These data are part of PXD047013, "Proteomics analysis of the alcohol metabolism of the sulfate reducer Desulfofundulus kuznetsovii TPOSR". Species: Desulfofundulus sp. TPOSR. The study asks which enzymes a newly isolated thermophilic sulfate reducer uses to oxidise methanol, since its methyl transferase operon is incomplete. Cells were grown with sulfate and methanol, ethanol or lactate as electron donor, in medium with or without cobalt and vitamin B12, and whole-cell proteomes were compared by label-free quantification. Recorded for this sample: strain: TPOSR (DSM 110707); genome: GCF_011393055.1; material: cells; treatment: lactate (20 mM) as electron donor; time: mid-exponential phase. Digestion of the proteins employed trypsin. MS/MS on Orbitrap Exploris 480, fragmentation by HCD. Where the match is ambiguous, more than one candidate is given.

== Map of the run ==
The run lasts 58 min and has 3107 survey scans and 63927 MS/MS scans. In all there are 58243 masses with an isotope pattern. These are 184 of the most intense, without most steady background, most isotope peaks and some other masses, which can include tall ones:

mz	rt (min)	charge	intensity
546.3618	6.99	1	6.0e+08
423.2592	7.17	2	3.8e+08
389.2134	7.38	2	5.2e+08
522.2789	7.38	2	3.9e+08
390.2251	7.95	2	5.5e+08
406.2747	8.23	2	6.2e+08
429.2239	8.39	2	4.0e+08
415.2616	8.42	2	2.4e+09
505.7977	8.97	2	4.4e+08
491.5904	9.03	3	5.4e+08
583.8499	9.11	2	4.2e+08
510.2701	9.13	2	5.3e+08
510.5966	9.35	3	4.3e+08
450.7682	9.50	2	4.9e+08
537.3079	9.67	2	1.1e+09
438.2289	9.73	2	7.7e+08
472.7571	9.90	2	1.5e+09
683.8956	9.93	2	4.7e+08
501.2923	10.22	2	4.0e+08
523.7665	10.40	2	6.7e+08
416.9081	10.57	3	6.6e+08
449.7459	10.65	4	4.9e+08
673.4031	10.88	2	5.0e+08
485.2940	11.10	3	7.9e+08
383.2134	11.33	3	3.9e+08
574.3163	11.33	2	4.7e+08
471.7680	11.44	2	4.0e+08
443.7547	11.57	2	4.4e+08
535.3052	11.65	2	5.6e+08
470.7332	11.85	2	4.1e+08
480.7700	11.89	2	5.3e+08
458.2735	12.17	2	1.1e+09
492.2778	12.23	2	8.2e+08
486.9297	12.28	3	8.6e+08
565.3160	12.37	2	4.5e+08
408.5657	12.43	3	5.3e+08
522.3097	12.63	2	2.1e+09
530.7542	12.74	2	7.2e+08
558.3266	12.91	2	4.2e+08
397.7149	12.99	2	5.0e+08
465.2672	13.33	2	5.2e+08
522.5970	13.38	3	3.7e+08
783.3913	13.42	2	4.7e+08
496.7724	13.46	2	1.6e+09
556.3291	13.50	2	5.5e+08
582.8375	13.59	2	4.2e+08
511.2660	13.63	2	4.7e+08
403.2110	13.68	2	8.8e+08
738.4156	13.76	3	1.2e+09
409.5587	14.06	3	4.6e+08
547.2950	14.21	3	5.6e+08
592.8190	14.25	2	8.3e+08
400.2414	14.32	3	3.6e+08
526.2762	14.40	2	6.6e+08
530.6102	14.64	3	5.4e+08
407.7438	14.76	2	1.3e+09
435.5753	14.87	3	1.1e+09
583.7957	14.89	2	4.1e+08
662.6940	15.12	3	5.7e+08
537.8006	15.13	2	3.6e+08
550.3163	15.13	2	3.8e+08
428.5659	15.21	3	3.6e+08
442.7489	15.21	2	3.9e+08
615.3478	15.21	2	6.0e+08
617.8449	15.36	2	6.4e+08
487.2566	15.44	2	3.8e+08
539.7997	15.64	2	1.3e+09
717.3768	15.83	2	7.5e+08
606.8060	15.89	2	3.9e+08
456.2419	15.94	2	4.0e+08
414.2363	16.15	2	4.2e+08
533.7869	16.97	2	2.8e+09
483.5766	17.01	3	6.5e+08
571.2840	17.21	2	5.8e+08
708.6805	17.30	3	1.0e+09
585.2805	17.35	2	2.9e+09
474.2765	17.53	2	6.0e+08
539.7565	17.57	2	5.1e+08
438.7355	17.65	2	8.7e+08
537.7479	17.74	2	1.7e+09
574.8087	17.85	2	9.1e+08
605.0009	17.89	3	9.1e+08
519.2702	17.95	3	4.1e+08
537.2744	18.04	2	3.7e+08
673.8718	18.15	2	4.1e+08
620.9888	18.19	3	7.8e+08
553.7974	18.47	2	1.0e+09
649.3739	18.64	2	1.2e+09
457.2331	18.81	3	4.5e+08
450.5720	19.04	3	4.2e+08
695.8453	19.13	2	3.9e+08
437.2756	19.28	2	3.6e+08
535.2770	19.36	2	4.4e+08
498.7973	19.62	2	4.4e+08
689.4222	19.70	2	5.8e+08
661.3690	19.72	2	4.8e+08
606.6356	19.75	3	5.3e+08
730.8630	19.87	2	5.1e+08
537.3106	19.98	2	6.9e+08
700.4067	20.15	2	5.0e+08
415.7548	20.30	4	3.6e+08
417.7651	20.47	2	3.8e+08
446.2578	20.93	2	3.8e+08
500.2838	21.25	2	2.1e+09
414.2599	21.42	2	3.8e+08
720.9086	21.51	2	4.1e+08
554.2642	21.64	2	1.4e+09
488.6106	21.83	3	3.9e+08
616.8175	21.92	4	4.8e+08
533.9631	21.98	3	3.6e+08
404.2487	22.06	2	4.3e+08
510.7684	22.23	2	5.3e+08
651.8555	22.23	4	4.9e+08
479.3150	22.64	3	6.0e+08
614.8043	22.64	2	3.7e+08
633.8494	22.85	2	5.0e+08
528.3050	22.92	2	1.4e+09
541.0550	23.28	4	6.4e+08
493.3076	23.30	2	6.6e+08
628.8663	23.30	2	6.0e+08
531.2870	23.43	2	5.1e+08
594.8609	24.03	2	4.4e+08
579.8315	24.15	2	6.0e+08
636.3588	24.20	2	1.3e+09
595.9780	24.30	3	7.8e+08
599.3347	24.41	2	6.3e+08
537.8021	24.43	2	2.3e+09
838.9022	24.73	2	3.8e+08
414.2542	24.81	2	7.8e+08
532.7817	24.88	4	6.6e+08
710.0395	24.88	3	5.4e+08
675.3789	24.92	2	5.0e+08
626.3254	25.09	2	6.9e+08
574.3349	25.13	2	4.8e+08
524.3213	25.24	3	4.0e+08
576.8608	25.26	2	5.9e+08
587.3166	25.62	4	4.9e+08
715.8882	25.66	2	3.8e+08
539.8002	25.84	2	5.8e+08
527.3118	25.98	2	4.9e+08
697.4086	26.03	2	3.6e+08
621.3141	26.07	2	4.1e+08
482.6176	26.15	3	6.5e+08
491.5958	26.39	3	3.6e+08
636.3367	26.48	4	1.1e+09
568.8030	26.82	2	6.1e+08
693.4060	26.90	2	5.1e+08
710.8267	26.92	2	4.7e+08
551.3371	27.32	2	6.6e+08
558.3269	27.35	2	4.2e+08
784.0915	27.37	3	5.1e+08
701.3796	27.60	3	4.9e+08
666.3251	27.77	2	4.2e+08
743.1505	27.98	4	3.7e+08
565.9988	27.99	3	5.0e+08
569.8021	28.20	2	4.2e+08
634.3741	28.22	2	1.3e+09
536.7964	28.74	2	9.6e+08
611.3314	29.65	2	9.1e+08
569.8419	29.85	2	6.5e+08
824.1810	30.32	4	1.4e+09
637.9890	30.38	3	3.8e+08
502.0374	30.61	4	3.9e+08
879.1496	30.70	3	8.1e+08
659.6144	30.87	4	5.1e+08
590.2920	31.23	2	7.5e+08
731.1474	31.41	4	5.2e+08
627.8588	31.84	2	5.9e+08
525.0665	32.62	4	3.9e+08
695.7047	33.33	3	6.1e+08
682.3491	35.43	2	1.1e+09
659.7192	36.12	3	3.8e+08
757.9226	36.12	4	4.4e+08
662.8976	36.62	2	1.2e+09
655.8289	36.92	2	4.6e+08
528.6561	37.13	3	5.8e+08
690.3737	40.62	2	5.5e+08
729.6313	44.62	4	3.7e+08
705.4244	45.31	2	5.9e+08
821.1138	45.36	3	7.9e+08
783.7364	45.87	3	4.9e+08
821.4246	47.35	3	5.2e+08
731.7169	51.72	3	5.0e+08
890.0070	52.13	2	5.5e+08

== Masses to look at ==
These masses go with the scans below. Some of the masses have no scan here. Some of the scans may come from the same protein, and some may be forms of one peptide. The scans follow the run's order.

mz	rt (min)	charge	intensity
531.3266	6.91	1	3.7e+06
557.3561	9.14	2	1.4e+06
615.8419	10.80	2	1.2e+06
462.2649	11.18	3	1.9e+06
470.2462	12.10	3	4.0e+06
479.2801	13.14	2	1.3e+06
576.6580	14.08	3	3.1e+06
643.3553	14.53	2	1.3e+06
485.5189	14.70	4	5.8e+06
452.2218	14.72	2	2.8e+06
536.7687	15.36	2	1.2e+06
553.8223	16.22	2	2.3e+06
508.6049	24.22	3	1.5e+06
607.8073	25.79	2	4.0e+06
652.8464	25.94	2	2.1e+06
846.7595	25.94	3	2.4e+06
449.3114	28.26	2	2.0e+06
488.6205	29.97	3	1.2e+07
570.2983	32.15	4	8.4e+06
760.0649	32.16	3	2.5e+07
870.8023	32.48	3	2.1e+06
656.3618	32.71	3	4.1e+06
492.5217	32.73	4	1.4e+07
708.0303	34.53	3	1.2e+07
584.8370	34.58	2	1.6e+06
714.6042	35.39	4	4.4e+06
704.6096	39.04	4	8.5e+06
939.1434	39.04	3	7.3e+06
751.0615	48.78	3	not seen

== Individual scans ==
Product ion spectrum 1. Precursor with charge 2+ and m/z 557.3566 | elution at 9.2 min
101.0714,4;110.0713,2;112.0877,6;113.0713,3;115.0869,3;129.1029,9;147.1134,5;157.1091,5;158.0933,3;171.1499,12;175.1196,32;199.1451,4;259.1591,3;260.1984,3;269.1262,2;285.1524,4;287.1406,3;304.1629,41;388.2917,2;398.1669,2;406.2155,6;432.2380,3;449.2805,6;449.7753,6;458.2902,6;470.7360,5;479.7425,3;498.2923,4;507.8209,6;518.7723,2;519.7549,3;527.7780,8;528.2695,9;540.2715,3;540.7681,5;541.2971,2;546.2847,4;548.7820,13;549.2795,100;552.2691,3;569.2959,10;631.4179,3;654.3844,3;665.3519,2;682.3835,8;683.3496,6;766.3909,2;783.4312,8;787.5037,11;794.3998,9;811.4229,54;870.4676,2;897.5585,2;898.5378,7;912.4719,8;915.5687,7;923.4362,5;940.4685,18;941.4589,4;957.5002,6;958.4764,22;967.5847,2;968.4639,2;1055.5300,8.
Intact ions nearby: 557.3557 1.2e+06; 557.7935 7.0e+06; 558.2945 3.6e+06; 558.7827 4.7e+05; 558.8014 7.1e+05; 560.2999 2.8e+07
Possible identities:
1) VVQGVKDKLK [90%]
Identified fragments: [(101.0714, "immonium Q"), (129.1029, "y1-H2O+"), (147.1134, "y1+"), (171.1499, "a2+"), (199.1451, "b2+"), (260.1984, "y2+"), (388.2917, "y3+"), (449.2805, "y8-H2O++"), (449.7753, "y8-NH3++"), (458.2902, "y8++"), (507.8209, "y9++"), (631.4179, "y5+"), (787.5037, "y7+"), (897.5585, "y8-H2O+"), (898.5378, "y8-NH3+"), (915.5687, "y8+"), (967.5847, "b9+")]
Probably mixed in: RFQHIEER (2+), giving y1+ 175.1196, y2+ 304.1629, b3+ 432.2380, b4+ 569.2959, b5+ 682.3835, y5+ 683.3496, b6+ 811.4229, b7+ 940.4685, y7+ 958.4764

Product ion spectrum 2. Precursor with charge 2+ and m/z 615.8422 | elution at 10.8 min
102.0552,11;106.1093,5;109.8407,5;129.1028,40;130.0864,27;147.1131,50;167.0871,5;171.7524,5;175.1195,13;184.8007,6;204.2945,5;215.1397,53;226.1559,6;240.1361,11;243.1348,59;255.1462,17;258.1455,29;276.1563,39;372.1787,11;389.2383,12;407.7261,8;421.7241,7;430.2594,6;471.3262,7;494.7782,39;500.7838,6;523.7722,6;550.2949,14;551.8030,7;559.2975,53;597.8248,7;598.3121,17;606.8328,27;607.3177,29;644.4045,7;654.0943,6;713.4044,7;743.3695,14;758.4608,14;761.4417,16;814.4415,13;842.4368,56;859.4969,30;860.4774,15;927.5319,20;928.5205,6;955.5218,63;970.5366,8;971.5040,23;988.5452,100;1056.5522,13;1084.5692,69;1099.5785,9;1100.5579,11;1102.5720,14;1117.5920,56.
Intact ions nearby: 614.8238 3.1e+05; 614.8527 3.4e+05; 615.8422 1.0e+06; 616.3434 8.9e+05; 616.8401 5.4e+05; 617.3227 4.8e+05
Possible identities:
1) IEETNRVIEK [99%]
Identified fragments: [(102.0552, "immonium E"), (129.1028, "y1-H2O+"), (130.0864, "y1-NH3+"), (147.1131, "y1+"), (215.1397, "a2+"), (243.1348, "b2+"), (258.1455, "y2-H2O+"), (276.1563, "y2+"), (372.1787, "b3+"), (389.2383, "y3+"), (421.7241, "b7++"), (430.2594, "y7++"), (494.7782, "y8++"), (550.2949, "y9-H2O++"), (559.2975, "y9++"), (606.8328, "precursor-H2O++"), (607.3177, "precursor-NH3++"), (644.4045, "y5+"), (743.3695, "b6+"), (758.4608, "y6+"), (814.4415, "a7+"), (842.4368, "b7+"), (859.4969, "y7+"), (927.5319, "a8+"), (955.5218, "b8+"), (970.5366, "y8-H2O+"), (971.5040, "y8-NH3+"), (988.5452, "y8+"), (1084.5692, "b9+"), (1099.5785, "y9-H2O+"), (1100.5579, "y9-NH3+"), (1117.5920, "y9+")]

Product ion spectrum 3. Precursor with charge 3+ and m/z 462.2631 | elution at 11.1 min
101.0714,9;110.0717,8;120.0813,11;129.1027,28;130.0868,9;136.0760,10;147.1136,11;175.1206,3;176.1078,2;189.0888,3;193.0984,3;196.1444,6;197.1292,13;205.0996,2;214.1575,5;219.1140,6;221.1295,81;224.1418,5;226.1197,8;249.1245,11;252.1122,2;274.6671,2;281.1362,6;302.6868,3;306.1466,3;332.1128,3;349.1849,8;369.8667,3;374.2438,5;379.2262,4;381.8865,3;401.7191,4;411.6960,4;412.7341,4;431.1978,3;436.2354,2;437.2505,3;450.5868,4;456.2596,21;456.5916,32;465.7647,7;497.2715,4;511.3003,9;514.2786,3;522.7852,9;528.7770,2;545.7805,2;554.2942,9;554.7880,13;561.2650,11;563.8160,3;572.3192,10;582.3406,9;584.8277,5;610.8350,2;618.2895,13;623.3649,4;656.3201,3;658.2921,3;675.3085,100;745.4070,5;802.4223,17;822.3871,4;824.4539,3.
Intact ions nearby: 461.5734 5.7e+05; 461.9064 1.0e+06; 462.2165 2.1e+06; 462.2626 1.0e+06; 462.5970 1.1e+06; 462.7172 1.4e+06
Possible identities:
1) QLVNKGYAHNIK [99%]
Identified fragments: [(101.0714, "a1+"), (110.0717, "immonium H"), (129.1027, "y1-H2O+"), (130.0868, "y1-NH3+"), (136.0760, "immonium Y"), (147.1136, "y1+"), (214.1575, "a2+"), (224.1418, "b2-H2O+"), (374.2438, "y3+"), (401.7191, "y7++"), (436.2354, "int. AHNI"), (437.2505, "b4-H2O+"), (456.2596, "precursor-H2O+++"), (456.5916, "precursor-NH3+++"), (465.7647, "y8++"), (497.2715, "b9-H2O++"), (511.3003, "y4+"), (514.2786, "y9-NH3++"), (522.7852, "y9++"), (554.2942, "b10-H2O++"), (554.7880, "b10-NH3++"), (563.8160, "y10-NH3++"), (572.3192, "y10++"), (582.3406, "y5+"), (610.8350, "b11-H2O++"), (623.3649, "b6-NH3+"), (745.4070, "y6+"), (802.4223, "y7+")]
Probably mixed in: TFGGPDSSR (2+), giving y1+ 175.1206, b2+ 249.1245, b3+ 306.1466, y3+ 349.1849, y5+ 561.2650, y6+ 618.2895, y7+ 675.3085

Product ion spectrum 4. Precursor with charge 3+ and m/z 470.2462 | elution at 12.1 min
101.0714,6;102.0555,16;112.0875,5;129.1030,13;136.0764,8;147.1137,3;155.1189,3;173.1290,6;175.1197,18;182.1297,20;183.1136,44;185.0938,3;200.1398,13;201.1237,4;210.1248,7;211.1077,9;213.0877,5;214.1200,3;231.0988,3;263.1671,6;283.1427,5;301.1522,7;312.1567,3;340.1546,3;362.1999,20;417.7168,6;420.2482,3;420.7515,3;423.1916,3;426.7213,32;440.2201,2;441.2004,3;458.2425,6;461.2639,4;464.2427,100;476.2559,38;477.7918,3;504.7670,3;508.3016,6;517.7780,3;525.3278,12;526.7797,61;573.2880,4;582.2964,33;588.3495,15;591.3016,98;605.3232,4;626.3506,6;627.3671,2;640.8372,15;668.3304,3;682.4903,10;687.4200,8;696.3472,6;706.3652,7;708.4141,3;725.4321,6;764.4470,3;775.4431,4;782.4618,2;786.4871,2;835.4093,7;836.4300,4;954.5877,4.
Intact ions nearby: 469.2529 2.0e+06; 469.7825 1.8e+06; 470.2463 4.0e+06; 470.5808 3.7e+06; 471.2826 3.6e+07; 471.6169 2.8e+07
Possible identities:
1) QVETVETQYRR [99%]
Identified fragments: [(101.0714, "a1+"), (102.0555, "immonium E"), (112.0875, "immonium R-NH3"), (136.0764, "immonium Y"), (173.1290, "int. TV-CO"), (175.1197, "y1+"), (183.1136, "int. TV-H2O"), (200.1398, "a2+"), (201.1237, "int. TV"), (210.1248, "b2-H2O+"), (211.1077, "b2-NH3+"), (213.0877, "int. ET-H2O"), (231.0988, "int. ET"), (340.1546, "b3-NH3+"), (362.1999, "y5++"), (417.7168, "y6-H2O++"), (426.7213, "y6++"), (440.2201, "b4-H2O+"), (441.2004, "b4-NH3+"), (464.2427, "precursor-H2O+++"), (476.2559, "y7++"), (517.7780, "y8-H2O++"), (526.7797, "y8++"), (582.2964, "y9-H2O++"), (591.3016, "y9++"), (605.3232, "y4-NH3+"), (640.8372, "y10++"), (668.3304, "b6-H2O+"), (706.3652, "y5-NH3+"), (835.4093, "y6-NH3+")]

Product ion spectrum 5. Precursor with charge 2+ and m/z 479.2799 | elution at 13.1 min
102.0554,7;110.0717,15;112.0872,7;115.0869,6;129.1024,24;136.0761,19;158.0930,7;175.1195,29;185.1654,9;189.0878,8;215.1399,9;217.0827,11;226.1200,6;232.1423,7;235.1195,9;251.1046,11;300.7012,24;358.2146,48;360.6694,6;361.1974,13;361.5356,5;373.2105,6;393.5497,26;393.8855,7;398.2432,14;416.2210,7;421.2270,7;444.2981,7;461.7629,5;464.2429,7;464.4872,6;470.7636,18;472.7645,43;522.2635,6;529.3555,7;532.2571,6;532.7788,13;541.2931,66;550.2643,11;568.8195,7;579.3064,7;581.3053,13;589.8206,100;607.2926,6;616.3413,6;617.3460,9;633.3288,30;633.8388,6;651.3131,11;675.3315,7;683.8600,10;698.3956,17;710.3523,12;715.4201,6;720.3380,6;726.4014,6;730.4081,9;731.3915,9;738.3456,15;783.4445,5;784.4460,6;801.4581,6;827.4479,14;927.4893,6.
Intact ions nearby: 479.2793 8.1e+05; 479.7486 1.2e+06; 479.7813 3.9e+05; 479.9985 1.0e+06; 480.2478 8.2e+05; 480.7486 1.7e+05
Possible identities:
1) LEDRLVGR [65%]
2) something unlisted [35%]
Identified fragments: [(102.0554, "immonium E"), (112.0872, "immonium R-NH3"), (158.0930, "y1-NH3+"), (175.1195, "y1+"), (215.1399, "a2+"), (232.1423, "y2+"), (300.7012, "y5++"), (358.2146, "y6++"), (444.2981, "y4+"), (470.7636, "precursor-NH3++"), (698.3956, "y6-NH3+"), (715.4201, "y6+"), (726.4014, "b6+"), (783.4445, "b7+"), (827.4479, "y7-NH3+")]

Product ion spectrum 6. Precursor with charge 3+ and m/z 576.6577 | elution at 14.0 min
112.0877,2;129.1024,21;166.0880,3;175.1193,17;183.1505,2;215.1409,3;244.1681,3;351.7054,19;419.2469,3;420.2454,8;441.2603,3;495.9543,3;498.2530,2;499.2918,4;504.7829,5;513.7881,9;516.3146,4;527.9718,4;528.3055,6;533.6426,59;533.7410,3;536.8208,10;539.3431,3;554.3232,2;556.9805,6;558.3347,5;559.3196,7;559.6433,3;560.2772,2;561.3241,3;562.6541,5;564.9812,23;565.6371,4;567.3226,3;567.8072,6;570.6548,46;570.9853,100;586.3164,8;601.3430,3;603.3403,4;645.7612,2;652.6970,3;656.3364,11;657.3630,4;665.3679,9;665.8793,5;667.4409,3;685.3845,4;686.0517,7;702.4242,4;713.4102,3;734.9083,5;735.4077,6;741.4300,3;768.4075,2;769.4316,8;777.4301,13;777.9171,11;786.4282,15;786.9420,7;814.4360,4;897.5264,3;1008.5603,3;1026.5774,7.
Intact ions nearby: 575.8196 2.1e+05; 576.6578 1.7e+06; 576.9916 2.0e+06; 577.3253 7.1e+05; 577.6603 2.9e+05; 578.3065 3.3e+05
Possible identities:
1) ELRQELKEVSGQRR [99%]
Identified fragments: [(112.0877, "immonium R-NH3"), (175.1193, "y1+"), (215.1409, "a2+"), (351.7054, "y6++"), (495.9543, "y12+++"), (499.2918, "int. QELK"), (504.7829, "b8-H2O++"), (513.7881, "b8++"), (516.3146, "y4+"), (528.3055, "y9-NH3++"), (536.8208, "y9++"), (554.3232, "b9-H2O++"), (570.6548, "precursor-H2O+++"), (570.9853, "precursor-NH3+++"), (586.3164, "y5-NH3+"), (601.3430, "y10++"), (603.3403, "y5+"), (656.3364, "b5+"), (665.3679, "y11++"), (685.3845, "y6-NH3+"), (734.9083, "y12-NH3++"), (735.4077, "y12-NH3++ 13C"), (741.4300, "a6+"), (769.4316, "b6+"), (777.4301, "b13++"), (814.4360, "y7-NH3+"), (897.5264, "b7+"), (1008.5603, "b8-H2O+"), (1026.5774, "b8+")]

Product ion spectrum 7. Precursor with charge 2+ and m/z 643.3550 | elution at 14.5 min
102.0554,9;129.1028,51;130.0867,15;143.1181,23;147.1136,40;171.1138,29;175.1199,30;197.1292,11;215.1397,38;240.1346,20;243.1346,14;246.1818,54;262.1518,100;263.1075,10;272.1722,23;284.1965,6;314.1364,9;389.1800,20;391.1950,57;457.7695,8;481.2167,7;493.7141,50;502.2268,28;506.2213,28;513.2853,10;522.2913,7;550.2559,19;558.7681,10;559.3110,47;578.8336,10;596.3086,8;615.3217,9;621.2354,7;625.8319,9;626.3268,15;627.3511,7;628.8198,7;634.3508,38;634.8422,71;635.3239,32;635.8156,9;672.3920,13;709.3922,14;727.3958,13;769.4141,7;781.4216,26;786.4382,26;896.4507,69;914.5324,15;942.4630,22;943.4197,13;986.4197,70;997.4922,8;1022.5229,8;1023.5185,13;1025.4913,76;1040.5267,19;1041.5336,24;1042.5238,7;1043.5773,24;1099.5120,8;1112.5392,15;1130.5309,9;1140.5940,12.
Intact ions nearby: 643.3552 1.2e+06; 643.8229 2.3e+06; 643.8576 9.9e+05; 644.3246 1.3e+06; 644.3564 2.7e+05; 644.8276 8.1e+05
Possible identities:
1) EIEKNLPTDVK [99%]
Identified fragments: [(102.0554, "a1+"), (129.1028, "y1-H2O+"), (130.0867, "y1-NH3+"), (147.1136, "y1+"), (215.1397, "a2+"), (243.1346, "b2+"), (246.1818, "y2+"), (314.1364, "int. PTD"), (457.7695, "y8++"), (513.2853, "y9-H2O++"), (522.2913, "y9++"), (559.3110, "y5+"), (578.8336, "y10++"), (596.3086, "b5-H2O+"), (634.3508, "precursor-H2O++"), (634.8422, "precursor-NH3++"), (672.3920, "y6+"), (709.3922, "b6-H2O+"), (727.3958, "b6+"), (769.4141, "y7-NH3+"), (786.4382, "y7+"), (914.5324, "y8+"), (1022.5229, "b9-H2O+"), (1040.5267, "b9+"), (1041.5336, "b9+ 13C"), (1043.5773, "y9+")]
Probably mixed in: GILPERDDESR (2+), giving b2+ 171.1138, y1+ 175.1199, y2+ 262.1518, b3+ 284.1965, y3+ 391.1950, y4+ 506.2213, b7+ 781.4216, b8+ 896.4507, b9+ 1025.4913

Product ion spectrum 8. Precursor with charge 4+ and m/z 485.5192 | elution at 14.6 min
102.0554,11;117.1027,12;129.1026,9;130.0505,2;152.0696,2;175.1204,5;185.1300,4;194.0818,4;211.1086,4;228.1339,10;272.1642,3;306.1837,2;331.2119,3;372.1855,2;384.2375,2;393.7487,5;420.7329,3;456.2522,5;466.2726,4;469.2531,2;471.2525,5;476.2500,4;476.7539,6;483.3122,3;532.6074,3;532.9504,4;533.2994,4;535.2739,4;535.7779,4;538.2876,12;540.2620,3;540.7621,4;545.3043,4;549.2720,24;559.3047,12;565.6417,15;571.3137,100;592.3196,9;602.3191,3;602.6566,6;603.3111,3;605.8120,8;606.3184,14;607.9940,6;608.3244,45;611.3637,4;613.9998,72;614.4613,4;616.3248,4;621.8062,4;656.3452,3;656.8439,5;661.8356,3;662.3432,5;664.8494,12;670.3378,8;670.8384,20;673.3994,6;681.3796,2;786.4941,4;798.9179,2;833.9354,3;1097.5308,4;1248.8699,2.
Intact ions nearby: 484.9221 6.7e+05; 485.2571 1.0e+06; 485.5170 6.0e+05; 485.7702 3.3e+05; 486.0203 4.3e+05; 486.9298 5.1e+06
Possible identities:
1) VQVRQPNGERLETTVGR [99%]
Identified fragments: [(102.0554, "immonium E"), (175.1204, "y1+"), (211.1086, "b2-NH3+"), (228.1339, "b2+"), (306.1837, "b5++"), (331.2119, "y3+"), (384.2375, "int. QVR"), (466.2726, "y8++"), (483.3122, "b4+"), (533.2994, "y5+"), (538.2876, "y14+++"), (559.3047, "y10++"), (571.3137, "y15+++"), (611.3637, "b5+"), (613.9998, "y16+++"), (616.3248, "y11++"), (656.3452, "y12-NH3++"), (662.3432, "y6+"), (664.8494, "y12++")]

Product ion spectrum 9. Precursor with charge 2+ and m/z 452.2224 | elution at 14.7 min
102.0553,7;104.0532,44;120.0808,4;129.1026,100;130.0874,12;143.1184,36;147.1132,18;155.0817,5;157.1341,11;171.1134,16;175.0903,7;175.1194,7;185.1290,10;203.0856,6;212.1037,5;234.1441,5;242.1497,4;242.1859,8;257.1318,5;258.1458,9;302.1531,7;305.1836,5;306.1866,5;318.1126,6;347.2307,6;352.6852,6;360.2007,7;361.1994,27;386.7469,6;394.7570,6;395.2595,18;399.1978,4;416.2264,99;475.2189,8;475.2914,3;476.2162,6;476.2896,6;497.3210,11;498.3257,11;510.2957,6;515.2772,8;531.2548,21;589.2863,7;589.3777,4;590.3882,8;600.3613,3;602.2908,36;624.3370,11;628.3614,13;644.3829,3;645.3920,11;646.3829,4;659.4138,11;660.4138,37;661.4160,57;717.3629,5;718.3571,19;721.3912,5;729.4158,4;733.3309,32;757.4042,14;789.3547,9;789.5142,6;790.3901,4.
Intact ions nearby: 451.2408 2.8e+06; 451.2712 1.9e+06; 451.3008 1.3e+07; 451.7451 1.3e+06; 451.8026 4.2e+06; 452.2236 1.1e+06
Possible identities:
1) GLMADPSGR [99%]
Identified fragments: [(104.0532, "immonium M"), (143.1184, "a2+"), (171.1134, "b2+"), (175.1194, "y1+"), (302.1531, "b3+"), (318.1126, "int. MAD"), (399.1978, "y4-NH3+"), (416.2264, "y4+"), (531.2548, "y5+"), (602.2908, "y6+"), (733.3309, "y7+")]

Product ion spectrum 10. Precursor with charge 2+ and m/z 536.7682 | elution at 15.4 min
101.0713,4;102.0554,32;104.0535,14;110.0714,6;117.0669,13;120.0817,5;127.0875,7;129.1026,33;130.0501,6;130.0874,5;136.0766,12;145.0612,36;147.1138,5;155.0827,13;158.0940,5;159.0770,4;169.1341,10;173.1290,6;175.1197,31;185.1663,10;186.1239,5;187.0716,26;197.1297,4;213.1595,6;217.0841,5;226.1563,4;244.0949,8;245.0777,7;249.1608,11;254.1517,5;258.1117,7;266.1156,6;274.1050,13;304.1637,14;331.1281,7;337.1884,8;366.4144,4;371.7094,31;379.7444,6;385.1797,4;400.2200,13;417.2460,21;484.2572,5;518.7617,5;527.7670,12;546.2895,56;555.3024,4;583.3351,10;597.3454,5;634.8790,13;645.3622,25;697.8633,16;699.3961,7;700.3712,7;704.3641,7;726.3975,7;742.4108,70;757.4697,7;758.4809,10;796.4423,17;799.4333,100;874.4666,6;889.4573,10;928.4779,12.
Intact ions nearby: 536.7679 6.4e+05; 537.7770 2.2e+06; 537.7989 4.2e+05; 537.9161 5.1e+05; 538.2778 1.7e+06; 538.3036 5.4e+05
Possible identities:
1) SGEGPVEVE(me)R [55%]
2) SGEGPVE(me)VER [20%]
3) something unlisted [25%]
These differ only in where the modification sits.
Identified fragments for the first candidate: [(102.0554, "immonium E"), (117.0669, "a2+"), (127.0875, "int. GP-CO"), (145.0612, "b2+"), (155.0827, "int. GP"), (158.0940, "y1-NH3+"), (159.0770, "int. GE-CO"), (169.1341, "int. PV-CO"), (175.1197, "y1+"), (187.0716, "int. GE"), (197.1297, "int. PV"), (244.0949, "int. GEG"), (254.1517, "int. GPV"), (274.1050, "b3+"), (331.1281, "b4+"), (371.7094, "y6++"), (400.2200, "y7++"), (417.2460, "y3+"), (527.7670, "precursor-H2O++"), (546.2895, "y4+"), (645.3622, "y5+"), (742.4108, "y6+"), (799.4333, "y7+"), (928.4779, "y8+")]

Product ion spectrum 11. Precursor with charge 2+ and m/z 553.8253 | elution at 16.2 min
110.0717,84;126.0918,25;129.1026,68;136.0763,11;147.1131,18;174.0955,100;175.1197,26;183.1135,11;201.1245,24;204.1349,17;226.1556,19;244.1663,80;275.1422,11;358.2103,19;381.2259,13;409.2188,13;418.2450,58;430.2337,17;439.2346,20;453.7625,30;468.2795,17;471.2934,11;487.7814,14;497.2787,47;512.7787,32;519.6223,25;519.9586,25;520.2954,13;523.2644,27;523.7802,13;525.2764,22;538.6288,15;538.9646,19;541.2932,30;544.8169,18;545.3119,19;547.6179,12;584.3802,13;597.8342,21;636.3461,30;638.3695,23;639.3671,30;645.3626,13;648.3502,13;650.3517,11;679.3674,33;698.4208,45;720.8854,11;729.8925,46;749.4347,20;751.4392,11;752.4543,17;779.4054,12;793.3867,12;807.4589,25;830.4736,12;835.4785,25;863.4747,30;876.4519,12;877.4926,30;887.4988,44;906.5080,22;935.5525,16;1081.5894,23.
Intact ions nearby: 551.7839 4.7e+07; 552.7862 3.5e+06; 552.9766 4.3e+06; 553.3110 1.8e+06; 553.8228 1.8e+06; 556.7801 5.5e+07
Possible identities:
1) LSAHNILNPK [99%]
Identified fragments: [(110.0717, "immonium H"), (129.1026, "y1-H2O+"), (147.1131, "y1+"), (183.1135, "b2-H2O+"), (201.1245, "b2+"), (226.1556, "y2-H2O+"), (244.1663, "y2+"), (358.2103, "y3+"), (381.2259, "a4+"), (409.2188, "b4+"), (418.2450, "y7++"), (453.7625, "y8++"), (471.2934, "y4+"), (497.2787, "y9++"), (523.2644, "b5+"), (544.8169, "precursor-H2O++"), (545.3119, "precursor-NH3++"), (584.3802, "y5+"), (636.3461, "b6+"), (698.4208, "y6+"), (749.4347, "b7+"), (835.4785, "y7+"), (863.4747, "b8+"), (906.5080, "y8+")]

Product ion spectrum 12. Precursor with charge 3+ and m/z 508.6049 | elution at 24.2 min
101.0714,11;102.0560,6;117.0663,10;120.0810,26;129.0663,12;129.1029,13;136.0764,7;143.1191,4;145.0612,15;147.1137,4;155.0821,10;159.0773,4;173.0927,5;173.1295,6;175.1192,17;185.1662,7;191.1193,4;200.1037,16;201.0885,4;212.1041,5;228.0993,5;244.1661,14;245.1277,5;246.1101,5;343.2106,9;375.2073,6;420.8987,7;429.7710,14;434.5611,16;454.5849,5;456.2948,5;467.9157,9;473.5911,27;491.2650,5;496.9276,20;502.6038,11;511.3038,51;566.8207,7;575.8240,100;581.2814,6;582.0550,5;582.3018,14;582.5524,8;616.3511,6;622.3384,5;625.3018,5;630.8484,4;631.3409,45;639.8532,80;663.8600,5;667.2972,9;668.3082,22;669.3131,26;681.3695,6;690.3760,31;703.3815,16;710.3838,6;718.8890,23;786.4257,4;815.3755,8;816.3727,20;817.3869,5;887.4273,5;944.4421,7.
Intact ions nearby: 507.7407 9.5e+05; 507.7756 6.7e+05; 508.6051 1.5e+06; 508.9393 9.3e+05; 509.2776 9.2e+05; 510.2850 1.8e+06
Possible identities:
1) SGTQEYFVRIPAR [99%]
Identified fragments: [(101.0714, "immonium Q"), (102.0560, "immonium E"), (117.0663, "a2+"), (120.0810, "immonium F"), (136.0764, "immonium Y"), (145.0612, "b2+"), (159.0773, "int. GT"), (175.1192, "y1+"), (228.0993, "b3-H2O+"), (246.1101, "b3+"), (343.2106, "y3+"), (429.7710, "y7++"), (456.2948, "y4+"), (502.6038, "precursor-H2O+++"), (511.3038, "y8++"), (566.8207, "y9-H2O++"), (575.8240, "y9++"), (582.3018, "b10-H2O++"), (630.8484, "y10-H2O++"), (631.3409, "y10-NH3++"), (639.8532, "y10++"), (681.3695, "y11-H2O++"), (690.3760, "y11++"), (718.8890, "y12++")]

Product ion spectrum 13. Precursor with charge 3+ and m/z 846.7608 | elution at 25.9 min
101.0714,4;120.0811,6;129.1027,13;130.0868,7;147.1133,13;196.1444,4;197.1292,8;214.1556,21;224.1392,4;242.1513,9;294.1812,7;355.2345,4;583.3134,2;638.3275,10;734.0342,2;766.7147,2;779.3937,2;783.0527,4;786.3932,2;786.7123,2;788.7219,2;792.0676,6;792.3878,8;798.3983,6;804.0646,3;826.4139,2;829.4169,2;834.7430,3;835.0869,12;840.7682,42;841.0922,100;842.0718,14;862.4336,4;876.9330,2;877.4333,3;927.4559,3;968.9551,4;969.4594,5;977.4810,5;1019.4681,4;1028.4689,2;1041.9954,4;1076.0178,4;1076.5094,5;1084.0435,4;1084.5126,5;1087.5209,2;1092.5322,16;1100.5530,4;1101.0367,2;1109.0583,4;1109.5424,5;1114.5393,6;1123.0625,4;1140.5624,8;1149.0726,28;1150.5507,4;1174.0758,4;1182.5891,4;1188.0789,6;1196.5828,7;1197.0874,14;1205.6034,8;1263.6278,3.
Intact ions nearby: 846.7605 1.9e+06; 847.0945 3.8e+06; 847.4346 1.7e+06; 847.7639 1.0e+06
Possible identities:
1) QLLTETEYREYREKYGNAFK [99%]
Identified fragments: [(101.0714, "a1+"), (120.0811, "immonium F"), (129.1027, "y1-H2O+"), (130.0868, "y1-NH3+"), (147.1133, "y1+"), (214.1556, "a2+"), (224.1392, "b2-H2O+"), (242.1513, "b2+"), (294.1812, "y2+"), (355.2345, "b3+"), (638.3275, "y10++"), (798.3983, "b7-NH3+"), (840.7682, "precursor-H2O+++"), (841.0922, "precursor-NH3+++"), (862.4336, "y13++"), (968.9551, "y15-NH3++"), (969.4594, "y15-NH3++ 13C"), (977.4810, "y15++"), (1041.9954, "y16++"), (1087.5209, "b17++"), (1092.5322, "y17++"), (1114.5393, "b18-NH3++"), (1123.0625, "b18++"), (1140.5624, "y18-NH3++"), (1149.0726, "y18++"), (1188.0789, "b19-NH3++"), (1196.5828, "b19++"), (1197.0874, "y19-NH3++"), (1205.6034, "y19++"), (1263.6278, "b10+")]

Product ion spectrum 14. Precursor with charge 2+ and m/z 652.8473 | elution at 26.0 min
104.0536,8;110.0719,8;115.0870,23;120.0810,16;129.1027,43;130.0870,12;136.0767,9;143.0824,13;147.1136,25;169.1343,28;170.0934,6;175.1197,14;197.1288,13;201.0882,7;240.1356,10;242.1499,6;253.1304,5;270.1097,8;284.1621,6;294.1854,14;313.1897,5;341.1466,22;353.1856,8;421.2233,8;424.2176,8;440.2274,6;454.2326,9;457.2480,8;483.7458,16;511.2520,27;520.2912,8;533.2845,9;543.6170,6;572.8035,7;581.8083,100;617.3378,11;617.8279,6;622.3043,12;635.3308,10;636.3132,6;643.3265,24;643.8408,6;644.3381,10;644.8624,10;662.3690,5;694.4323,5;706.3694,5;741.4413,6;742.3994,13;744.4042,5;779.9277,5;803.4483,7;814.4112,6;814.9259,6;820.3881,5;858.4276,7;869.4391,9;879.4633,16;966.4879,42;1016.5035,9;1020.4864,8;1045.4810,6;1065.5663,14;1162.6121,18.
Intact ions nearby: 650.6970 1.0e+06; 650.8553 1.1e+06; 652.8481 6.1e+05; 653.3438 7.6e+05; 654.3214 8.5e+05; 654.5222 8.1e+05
Possible identities:
1) AAPVSHVWYFK [99%]
Identified fragments: [(110.0719, "immonium H"), (115.0870, "a2+"), (120.0810, "immonium F"), (129.1027, "y1-H2O+"), (130.0870, "y1-NH3+"), (136.0767, "immonium Y"), (143.0824, "b2+"), (147.1136, "y1+"), (169.1343, "int. PV-CO"), (197.1288, "int. PV"), (240.1356, "b3+"), (284.1621, "int. PVS"), (294.1854, "y2+"), (421.2233, "int. PVSH"), (440.2274, "y6++"), (457.2480, "y3+"), (483.7458, "y7++"), (520.2912, "int. PVSHV"), (533.2845, "y8++"), (572.8035, "y9-H2O++"), (581.8083, "y9++"), (617.3378, "y10++"), (643.3265, "y4+"), (643.8408, "precursor-H2O++"), (644.3381, "precursor-NH3++"), (662.3690, "b7+"), (706.3694, "int. PVSHVW"), (742.3994, "y5+"), (879.4633, "y6+"), (966.4879, "y7+"), (1065.5663, "y8+"), (1162.6121, "y9+")]

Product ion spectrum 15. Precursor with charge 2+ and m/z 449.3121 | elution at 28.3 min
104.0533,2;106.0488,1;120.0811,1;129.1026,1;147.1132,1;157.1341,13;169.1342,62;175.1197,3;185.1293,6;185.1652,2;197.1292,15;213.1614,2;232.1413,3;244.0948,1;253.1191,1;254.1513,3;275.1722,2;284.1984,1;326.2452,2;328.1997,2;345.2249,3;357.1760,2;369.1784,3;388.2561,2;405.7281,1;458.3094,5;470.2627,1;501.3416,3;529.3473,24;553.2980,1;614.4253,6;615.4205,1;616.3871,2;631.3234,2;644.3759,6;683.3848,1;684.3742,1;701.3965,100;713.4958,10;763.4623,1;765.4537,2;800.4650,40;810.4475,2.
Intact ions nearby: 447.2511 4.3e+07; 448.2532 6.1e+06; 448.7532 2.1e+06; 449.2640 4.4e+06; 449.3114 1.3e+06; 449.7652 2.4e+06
Possible identities:
1) AIVLILQK [90%]
Identified fragments: [(129.1026, "y1-H2O+"), (147.1132, "y1+"), (157.1341, "a2+"), (185.1293, "b2+"), (275.1722, "y2+"), (284.1984, "b3+"), (388.2561, "y3+"), (501.3416, "y4+"), (614.4253, "y5+"), (713.4958, "y6+")]

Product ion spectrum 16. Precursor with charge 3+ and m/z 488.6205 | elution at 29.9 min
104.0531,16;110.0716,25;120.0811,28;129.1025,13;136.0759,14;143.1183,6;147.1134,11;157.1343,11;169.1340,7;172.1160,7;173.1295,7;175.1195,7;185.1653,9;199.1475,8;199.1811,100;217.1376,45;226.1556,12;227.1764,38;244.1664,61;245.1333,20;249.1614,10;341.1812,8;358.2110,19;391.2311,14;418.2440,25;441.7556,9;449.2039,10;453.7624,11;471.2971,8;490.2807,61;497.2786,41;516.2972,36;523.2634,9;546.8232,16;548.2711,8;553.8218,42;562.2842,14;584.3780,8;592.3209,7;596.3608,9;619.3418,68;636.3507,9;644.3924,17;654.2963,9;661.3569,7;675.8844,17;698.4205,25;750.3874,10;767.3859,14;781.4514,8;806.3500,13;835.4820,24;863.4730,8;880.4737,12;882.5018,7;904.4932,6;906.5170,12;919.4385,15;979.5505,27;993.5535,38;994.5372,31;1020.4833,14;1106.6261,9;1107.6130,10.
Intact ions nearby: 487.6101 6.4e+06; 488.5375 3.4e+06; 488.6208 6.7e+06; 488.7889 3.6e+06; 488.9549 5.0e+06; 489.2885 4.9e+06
Relative to scan 11, the neutral mass is about 357.20 Da heavier. Shared peaks include that scan's y1+, y2+, y5+, y6+, y7+, y7++, y8+ and y8++. Shifted by that mass, divided by the ion's charge: that scan's b5+ to 880.4737 (b8+ here), b6+ to 993.5535 (b9+ here), y9++ to 675.8844 (y12++ here).
Possible identities:
1) LLMLSAHNILNPK [99%]
Identified fragments: [(104.0531, "immonium M"), (110.0716, "immonium H"), (129.1025, "y1-H2O+"), (147.1134, "y1+"), (199.1811, "a2+"), (217.1376, "int. LM-CO"), (226.1556, "y2-H2O+"), (227.1764, "b2+"), (244.1664, "y2+"), (245.1333, "int. LM"), (341.1812, "y3-NH3+"), (418.2440, "y7++"), (453.7624, "y8++"), (471.2971, "b4+"), (497.2786, "b9++"), (553.8218, "b10++"), (584.3780, "y5+"), (619.3418, "y11++"), (675.8844, "y12++"), (698.4205, "y6+"), (835.4820, "y7+"), (880.4737, "b8+"), (906.5170, "y8+"), (993.5535, "b9+")]
Probably mixed in: IYGLDVVVIPTHKPMIR (4+), giving y1+ 175.1195, y4+ 516.2972, b5+ 562.2842, y5+ 644.3924, b6+ 661.3569, y6+ 781.4514, y7+ 882.5018, y8+ 979.5505

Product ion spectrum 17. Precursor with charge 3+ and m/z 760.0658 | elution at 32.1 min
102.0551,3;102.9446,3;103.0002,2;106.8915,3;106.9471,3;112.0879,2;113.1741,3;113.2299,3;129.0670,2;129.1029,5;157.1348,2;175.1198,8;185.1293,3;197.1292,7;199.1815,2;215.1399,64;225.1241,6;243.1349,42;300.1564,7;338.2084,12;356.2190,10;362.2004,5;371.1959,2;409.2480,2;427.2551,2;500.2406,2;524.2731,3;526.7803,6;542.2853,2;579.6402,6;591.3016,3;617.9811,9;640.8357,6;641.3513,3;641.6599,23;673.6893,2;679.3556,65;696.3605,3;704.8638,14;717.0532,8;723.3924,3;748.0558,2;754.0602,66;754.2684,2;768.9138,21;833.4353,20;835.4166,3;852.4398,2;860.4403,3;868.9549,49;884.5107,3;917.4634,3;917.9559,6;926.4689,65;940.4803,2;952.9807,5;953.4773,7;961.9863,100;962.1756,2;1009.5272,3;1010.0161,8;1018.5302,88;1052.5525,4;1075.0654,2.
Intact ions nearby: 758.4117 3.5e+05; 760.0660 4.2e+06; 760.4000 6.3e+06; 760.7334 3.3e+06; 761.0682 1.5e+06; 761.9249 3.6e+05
Compared with scan 4, the neutral mass is about 869.46 Da heavier. The peaks in common include scan 4's y1+, y5++, y8++, y9++ and y10++.
Possible identities:
1) EILADAEKQVETVETQYRR [99%]
Identified fragments: [(102.0551, "a1+"), (112.0879, "immonium R-NH3"), (157.1348, "int. LA-CO"), (175.1198, "y1+"), (185.1293, "int. LA"), (215.1399, "a2+"), (225.1241, "b2-H2O+"), (243.1349, "b2+"), (300.1564, "int. LAD"), (338.2084, "b3-H2O+"), (356.2190, "b3+"), (362.2004, "y5++"), (371.1959, "int. LADA"), (409.2480, "b4-H2O+"), (427.2551, "b4+"), (524.2731, "b5-H2O+"), (526.7803, "y8++"), (542.2853, "b5+"), (591.3016, "y9++"), (640.8357, "y10++"), (641.6599, "y16+++"), (679.3556, "y17+++"), (704.8638, "y11++"), (717.0532, "y18+++"), (723.3924, "y5+"), (754.0602, "precursor-H2O+++"), (768.9138, "y12++"), (833.4353, "y13++"), (835.4166, "y6-NH3+"), (852.4398, "y6+"), (860.4403, "y14-NH3++"), (868.9549, "y14++"), (917.4634, "y15-H2O++"), (917.9559, "y15-NH3++"), (926.4689, "y15++"), (952.9807, "y16-H2O++"), (953.4773, "y16-NH3++"), (961.9863, "y16++"), (1009.5272, "y17-H2O++"), (1010.0161, "y17-NH3++"), (1018.5302, "y17++"), (1052.5525, "y8+"), (1075.0654, "y18++")]

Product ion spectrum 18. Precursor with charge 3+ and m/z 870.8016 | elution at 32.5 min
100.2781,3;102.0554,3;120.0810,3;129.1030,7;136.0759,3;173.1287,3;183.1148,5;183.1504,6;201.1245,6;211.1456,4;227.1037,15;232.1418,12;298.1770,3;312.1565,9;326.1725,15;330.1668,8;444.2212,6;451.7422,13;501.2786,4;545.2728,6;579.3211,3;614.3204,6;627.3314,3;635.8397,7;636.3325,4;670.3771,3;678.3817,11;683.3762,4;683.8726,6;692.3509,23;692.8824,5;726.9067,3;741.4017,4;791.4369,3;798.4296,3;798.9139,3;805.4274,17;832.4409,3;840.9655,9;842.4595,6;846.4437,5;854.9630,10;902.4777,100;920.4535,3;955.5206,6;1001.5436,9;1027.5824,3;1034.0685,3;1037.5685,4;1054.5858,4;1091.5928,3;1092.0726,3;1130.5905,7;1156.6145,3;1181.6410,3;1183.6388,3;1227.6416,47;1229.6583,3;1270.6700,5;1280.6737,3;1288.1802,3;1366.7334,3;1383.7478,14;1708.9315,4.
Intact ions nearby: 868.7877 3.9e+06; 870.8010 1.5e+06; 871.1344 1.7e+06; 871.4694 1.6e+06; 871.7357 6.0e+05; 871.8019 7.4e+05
Possible identities: unidentified

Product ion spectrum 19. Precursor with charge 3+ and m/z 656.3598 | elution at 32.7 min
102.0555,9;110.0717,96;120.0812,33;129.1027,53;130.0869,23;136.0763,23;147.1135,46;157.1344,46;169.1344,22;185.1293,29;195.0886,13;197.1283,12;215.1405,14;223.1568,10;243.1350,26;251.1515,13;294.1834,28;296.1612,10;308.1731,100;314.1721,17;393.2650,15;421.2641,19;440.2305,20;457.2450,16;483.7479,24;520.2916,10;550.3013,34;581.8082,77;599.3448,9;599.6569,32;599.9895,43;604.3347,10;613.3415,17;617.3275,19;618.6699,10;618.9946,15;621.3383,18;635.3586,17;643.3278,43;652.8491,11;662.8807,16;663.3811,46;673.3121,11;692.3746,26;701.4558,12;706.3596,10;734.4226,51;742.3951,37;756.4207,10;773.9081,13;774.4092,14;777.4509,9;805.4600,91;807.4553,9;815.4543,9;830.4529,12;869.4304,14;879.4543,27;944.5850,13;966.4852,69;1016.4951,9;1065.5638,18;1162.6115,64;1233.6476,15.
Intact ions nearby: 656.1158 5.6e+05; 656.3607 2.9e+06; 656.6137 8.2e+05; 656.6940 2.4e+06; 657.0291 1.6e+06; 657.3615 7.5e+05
Relative to scan 14, this peptide measures about 662.38 Da heavier. Shared peaks include scan 14's y6+, y6++, y7+, y7++, y8+, y9+, y9++ and y10++. Moved by the same mass: that scan's b2+ to 805.4600 (b8+ here).
Possible identities:
1) LGHIELAAPVSHVWYFK [99%]
Identified fragments: [(102.0555, "immonium E"), (110.0717, "immonium H"), (120.0812, "immonium F"), (129.1027, "y1-H2O+"), (130.0869, "y1-NH3+"), (136.0763, "immonium Y"), (147.1135, "y1+"), (157.1344, "int. LA-CO"), (169.1344, "int. PV-CO"), (185.1293, "int. LA"), (195.0886, "int. GH"), (197.1283, "int. PV"), (215.1405, "int. IE-CO"), (223.1568, "int. HI-CO"), (243.1350, "int. IE"), (251.1515, "int. HI"), (294.1834, "y2+"), (296.1612, "int. ELA-H2O"), (308.1731, "b3+"), (314.1721, "int. ELA"), (440.2305, "y6++"), (457.2450, "y3+"), (483.7479, "y7++"), (520.2916, "int. PVSHV"), (550.3013, "b5+"), (581.8082, "y9++"), (599.6569, "y15+++"), (599.9895, "y15+++ 13C"), (604.3347, "b12-H2O++"), (613.3415, "b12++"), (617.3275, "y10++"), (643.3278, "y4+"), (652.8491, "y11++"), (662.8807, "b13++"), (663.3811, "b6+"), (734.4226, "b7+"), (742.3951, "y5+"), (773.9081, "y13++"), (774.4092, "y13++ 13C"), (805.4600, "b8+"), (830.4529, "y14++"), (879.4543, "y6+"), (966.4852, "y7+"), (1065.5638, "y8+"), (1162.6115, "y9+"), (1233.6476, "y10+")]

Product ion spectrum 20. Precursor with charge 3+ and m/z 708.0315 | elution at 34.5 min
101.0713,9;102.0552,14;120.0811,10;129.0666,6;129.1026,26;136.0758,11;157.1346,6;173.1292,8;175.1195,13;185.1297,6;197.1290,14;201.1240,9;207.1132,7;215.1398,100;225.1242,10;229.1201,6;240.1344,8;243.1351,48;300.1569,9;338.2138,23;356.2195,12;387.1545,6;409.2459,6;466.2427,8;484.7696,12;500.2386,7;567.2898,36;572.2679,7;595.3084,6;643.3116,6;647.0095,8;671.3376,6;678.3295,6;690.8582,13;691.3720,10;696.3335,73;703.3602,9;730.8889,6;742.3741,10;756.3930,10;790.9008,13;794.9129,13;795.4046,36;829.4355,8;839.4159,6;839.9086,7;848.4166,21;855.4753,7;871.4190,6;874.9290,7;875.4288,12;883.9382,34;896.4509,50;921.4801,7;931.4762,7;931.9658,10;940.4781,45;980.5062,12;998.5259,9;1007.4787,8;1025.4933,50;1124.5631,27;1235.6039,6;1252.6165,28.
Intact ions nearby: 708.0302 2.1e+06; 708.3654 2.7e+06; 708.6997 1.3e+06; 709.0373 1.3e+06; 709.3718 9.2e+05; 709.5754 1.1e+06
Against scan 17, this peptide measures about 156.10 Da lighter. The peaks in common include that scan's b2+, b3+ and y1+. Moved by the same mass, divided by the ion's charge: scan 17's y5+ to 567.2898 (y4+ here), y6+ to 696.3335 (y5+ here), y8+ to 896.4509 (y7+ here), y12++ to 690.8582 (y11++ here), y14++ to 790.9008 (y13++ here).
Possible identities:
1) EILADAEKQVETVETQYR [99%]
Identified fragments: [(101.0713, "immonium Q"), (102.0552, "a1+"), (136.0758, "immonium Y"), (157.1346, "int. LA-CO"), (173.1292, "int. TV-CO"), (175.1195, "y1+"), (185.1297, "int. LA"), (201.1240, "int. TV"), (215.1398, "a2+"), (225.1242, "b2-H2O+"), (229.1201, "int. VE"), (243.1351, "b2+"), (300.1569, "int. LAD"), (356.2195, "b3+"), (387.1545, "int. ADAE"), (409.2459, "b4-H2O+"), (466.2427, "y3+"), (567.2898, "y4+"), (595.3084, "b6-H2O+"), (678.3295, "y5-H2O+"), (690.8582, "y11++"), (696.3335, "y5+"), (790.9008, "y13++"), (795.4046, "y6+"), (839.4159, "y14-H2O++"), (839.9086, "y14-NH3++"), (848.4166, "y14++"), (874.9290, "y15-H2O++"), (875.4288, "y15-NH3++"), (883.9382, "y15++"), (896.4509, "y7+"), (931.4762, "y16-H2O++"), (931.9658, "y16-NH3++"), (940.4781, "y16++"), (980.5062, "b9-H2O+"), (998.5259, "b9+"), (1007.4787, "y8-H2O+"), (1025.4933, "y8+"), (1124.5631, "y9+"), (1235.6039, "y10-NH3+"), (1252.6165, "y10+")]

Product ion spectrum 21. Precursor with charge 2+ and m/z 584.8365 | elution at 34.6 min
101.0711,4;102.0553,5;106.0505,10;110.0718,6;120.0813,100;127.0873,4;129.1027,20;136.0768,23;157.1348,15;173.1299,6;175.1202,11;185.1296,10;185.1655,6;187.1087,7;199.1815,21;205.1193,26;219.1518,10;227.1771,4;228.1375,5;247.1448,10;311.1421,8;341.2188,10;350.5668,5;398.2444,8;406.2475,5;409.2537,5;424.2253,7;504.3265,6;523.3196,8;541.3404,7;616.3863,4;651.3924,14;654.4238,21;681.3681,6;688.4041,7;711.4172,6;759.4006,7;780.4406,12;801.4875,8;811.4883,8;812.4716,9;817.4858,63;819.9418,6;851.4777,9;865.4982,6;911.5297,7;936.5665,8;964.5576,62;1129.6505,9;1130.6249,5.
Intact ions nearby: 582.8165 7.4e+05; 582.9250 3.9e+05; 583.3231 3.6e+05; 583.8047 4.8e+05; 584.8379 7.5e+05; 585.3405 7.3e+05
Possible identities:
1) ALEKVLYFVS [99%]
Identified fragments: [(102.0553, "immonium E"), (106.0505, "y1+"), (120.0813, "immonium F"), (136.0768, "immonium Y"), (157.1348, "a2+"), (185.1296, "b2+"), (187.1087, "y2-H2O+"), (205.1193, "y2+"), (219.1518, "int. FV-CO"), (247.1448, "int. FV"), (311.1421, "int. YF"), (424.2253, "int. LYF"), (541.3404, "b5+"), (654.4238, "b6+"), (817.4858, "b7+"), (936.5665, "a8+"), (964.5576, "b8+")]

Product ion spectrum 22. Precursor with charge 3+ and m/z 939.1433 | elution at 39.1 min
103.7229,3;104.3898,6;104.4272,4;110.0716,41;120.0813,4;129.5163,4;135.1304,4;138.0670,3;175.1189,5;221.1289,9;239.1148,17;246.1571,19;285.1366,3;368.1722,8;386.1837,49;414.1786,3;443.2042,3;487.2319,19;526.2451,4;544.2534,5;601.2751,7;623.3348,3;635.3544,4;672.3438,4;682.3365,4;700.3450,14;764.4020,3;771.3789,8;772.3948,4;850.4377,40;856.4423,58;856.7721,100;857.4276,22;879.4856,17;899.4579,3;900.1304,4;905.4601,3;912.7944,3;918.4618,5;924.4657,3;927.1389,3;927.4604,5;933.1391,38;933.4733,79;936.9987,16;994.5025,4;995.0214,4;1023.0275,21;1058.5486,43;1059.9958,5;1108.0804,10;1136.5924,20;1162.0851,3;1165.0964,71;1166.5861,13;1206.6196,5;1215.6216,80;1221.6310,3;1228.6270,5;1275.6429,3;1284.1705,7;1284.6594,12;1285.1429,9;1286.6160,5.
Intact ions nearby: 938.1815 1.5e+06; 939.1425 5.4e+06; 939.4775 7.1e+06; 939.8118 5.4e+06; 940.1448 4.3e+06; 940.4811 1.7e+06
Possible identities:
1) TFHTGGVAGDDITQGLPRVEELFEAR [99%]
Identified fragments: [(110.0716, "immonium H"), (120.0813, "immonium F"), (175.1189, "y1+"), (221.1289, "a2+"), (239.1148, "int. HT"), (246.1571, "y2+"), (285.1366, "int. FH"), (368.1722, "b3-H2O+"), (386.1837, "b3+"), (443.2042, "int. FHTG"), (487.2319, "b4+"), (526.2451, "b5-H2O+"), (544.2534, "b5+"), (601.2751, "b6+"), (623.3348, "y10++"), (635.3544, "y5+"), (682.3365, "b7-H2O+"), (700.3450, "b7+"), (764.4020, "y6+"), (771.3789, "b8+"), (856.4423, "y24+++"), (856.7721, "y24+++ 13C"), (879.4856, "y15++"), (905.4601, "y25+++"), (933.1391, "precursor-H2O+++"), (933.4733, "precursor-NH3+++"), (936.9987, "y16++"), (994.5025, "y17++"), (1023.0275, "y18++"), (1058.5486, "y19++"), (1108.0804, "y20++"), (1136.5924, "y21++"), (1165.0964, "y22++"), (1206.6196, "y23-H2O++"), (1215.6216, "y23++"), (1228.6270, "y10-NH3+"), (1275.6429, "y24-NH3++")]

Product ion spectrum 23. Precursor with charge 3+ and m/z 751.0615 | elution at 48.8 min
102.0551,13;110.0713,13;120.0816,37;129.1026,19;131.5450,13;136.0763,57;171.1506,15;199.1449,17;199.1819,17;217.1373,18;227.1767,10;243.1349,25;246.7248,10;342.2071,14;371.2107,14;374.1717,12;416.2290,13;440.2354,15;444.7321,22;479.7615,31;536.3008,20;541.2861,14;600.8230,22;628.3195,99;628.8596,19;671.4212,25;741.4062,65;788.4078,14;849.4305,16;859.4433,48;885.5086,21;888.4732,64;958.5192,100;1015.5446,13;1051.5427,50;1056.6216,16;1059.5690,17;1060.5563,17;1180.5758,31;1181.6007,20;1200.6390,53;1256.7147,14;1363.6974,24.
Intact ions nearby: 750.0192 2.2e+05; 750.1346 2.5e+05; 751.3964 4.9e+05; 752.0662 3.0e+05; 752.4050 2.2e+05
Possible identities:
1) ANFREGLAVLEYFISTHGAR [99%]
Identified fragments: [(102.0551, "immonium E"), (110.0713, "immonium H"), (120.0816, "immonium F"), (136.0763, "immonium Y"), (243.1349, "int. LE"), (371.2107, "y7++"), (440.2354, "y4+"), (444.7321, "y8++"), (479.7615, "b9++"), (536.3008, "b10++"), (541.2861, "y5+"), (600.8230, "b11++"), (628.3195, "y6+"), (741.4062, "y7+"), (788.4078, "b7+"), (859.4433, "b8+"), (888.4732, "y8+"), (958.5192, "b9+"), (1051.5427, "y9+"), (1180.5758, "y10+"), (1200.6390, "b11+"), (1363.6974, "b12+")]

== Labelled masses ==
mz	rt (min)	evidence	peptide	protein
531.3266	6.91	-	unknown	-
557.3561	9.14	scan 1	VVQGVKDKLK	Hydrophobic/amphiphilic exporter-1, HAE1 family (A0A1M6CQV4)
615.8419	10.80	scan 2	IEETNRVIEK	Hydrophobic/amphiphilic exporter-1, HAE1 family (A0A1M6CQV4)
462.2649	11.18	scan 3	QLVNKGYAHNIK	rpoC
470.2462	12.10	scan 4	QVETVETQYRR	rpoC
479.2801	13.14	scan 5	LEDRLVGR (uncertain)	rpoC, if the peptide is right
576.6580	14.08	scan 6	ELRQELKEVSGQRR	rpoC
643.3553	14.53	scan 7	EIEKNLPTDVK	Hydrophobic/amphiphilic exporter-1, HAE1 family (A0A1M6CQV4)
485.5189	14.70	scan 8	VQVRQPNGERLETTVGR	rpoC
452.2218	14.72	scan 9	GLMADPSGR	rpoC
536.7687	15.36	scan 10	SGEGPVEVE(me)R (uncertain)	Hydrophobic/amphiphilic exporter-1, HAE1 family (A0A1M6CQV4), if the peptide is right
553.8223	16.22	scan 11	LSAHNILNPK	rpoC
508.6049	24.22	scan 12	SGTQEYFVRIPAR	Hydrophobic/amphiphilic exporter-1, HAE1 family (A0A1M6CQV4)
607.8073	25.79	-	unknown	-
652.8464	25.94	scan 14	AAPVSHVWYFK	rpoC
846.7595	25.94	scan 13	QLLTETEYREYREKYGNAFK	rpoC
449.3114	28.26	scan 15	AIVLILQK	Hydrophobic/amphiphilic exporter-1, HAE1 family (A0A1M6CQV4)
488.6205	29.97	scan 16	LLMLSAHNILNPK	rpoC
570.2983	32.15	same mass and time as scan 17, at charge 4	EILADAEKQVETVETQYRR	rpoC
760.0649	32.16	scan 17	EILADAEKQVETVETQYRR	rpoC
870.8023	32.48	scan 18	unknown	-
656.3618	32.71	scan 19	LGHIELAAPVSHVWYFK	rpoC
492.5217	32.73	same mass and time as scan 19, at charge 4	LGHIELAAPVSHVWYFK	rpoC
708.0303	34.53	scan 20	EILADAEKQVETVETQYR	rpoC
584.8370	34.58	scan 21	ALEKVLYFVS	rpoC
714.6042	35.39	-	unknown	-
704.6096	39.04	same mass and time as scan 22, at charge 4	TFHTGGVAGDDITQGLPRVEELFEAR	rpoC
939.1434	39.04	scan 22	TFHTGGVAGDDITQGLPRVEELFEAR	rpoC
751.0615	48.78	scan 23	ANFREGLAVLEYFISTHGAR	rpoC

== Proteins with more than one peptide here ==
- Scans 1, 2, 7, 12 and 15: 5 peptides of Hydrophobic/amphiphilic exporter-1, HAE1 family (SAMN02745219_00720, A0A1M6CQV4, Desulfofundulus thermosubterraneus). These scans cover residues 224-236, 282-289, 298-318 and 581-590 of its 1050 residues. Scan 10 may belong here too.
- Scans 3, 4, 6, 8, 9, 11, 13, 14, 16, 17, 19, 20, 21, 22 and 23: 15 peptides of DNA-directed RNA polymerase subunit beta' (rpoC, A0A1M6LZ86, Desulfofundulus thermosubterraneus). These scans cover residues 92-108, 124-133, 148-167, 190-203, 373-384, 471-483, 537-553, 627-645, 705-713, 721-740 and 894-919 of its 1169 residues. Scan 5 may belong here too.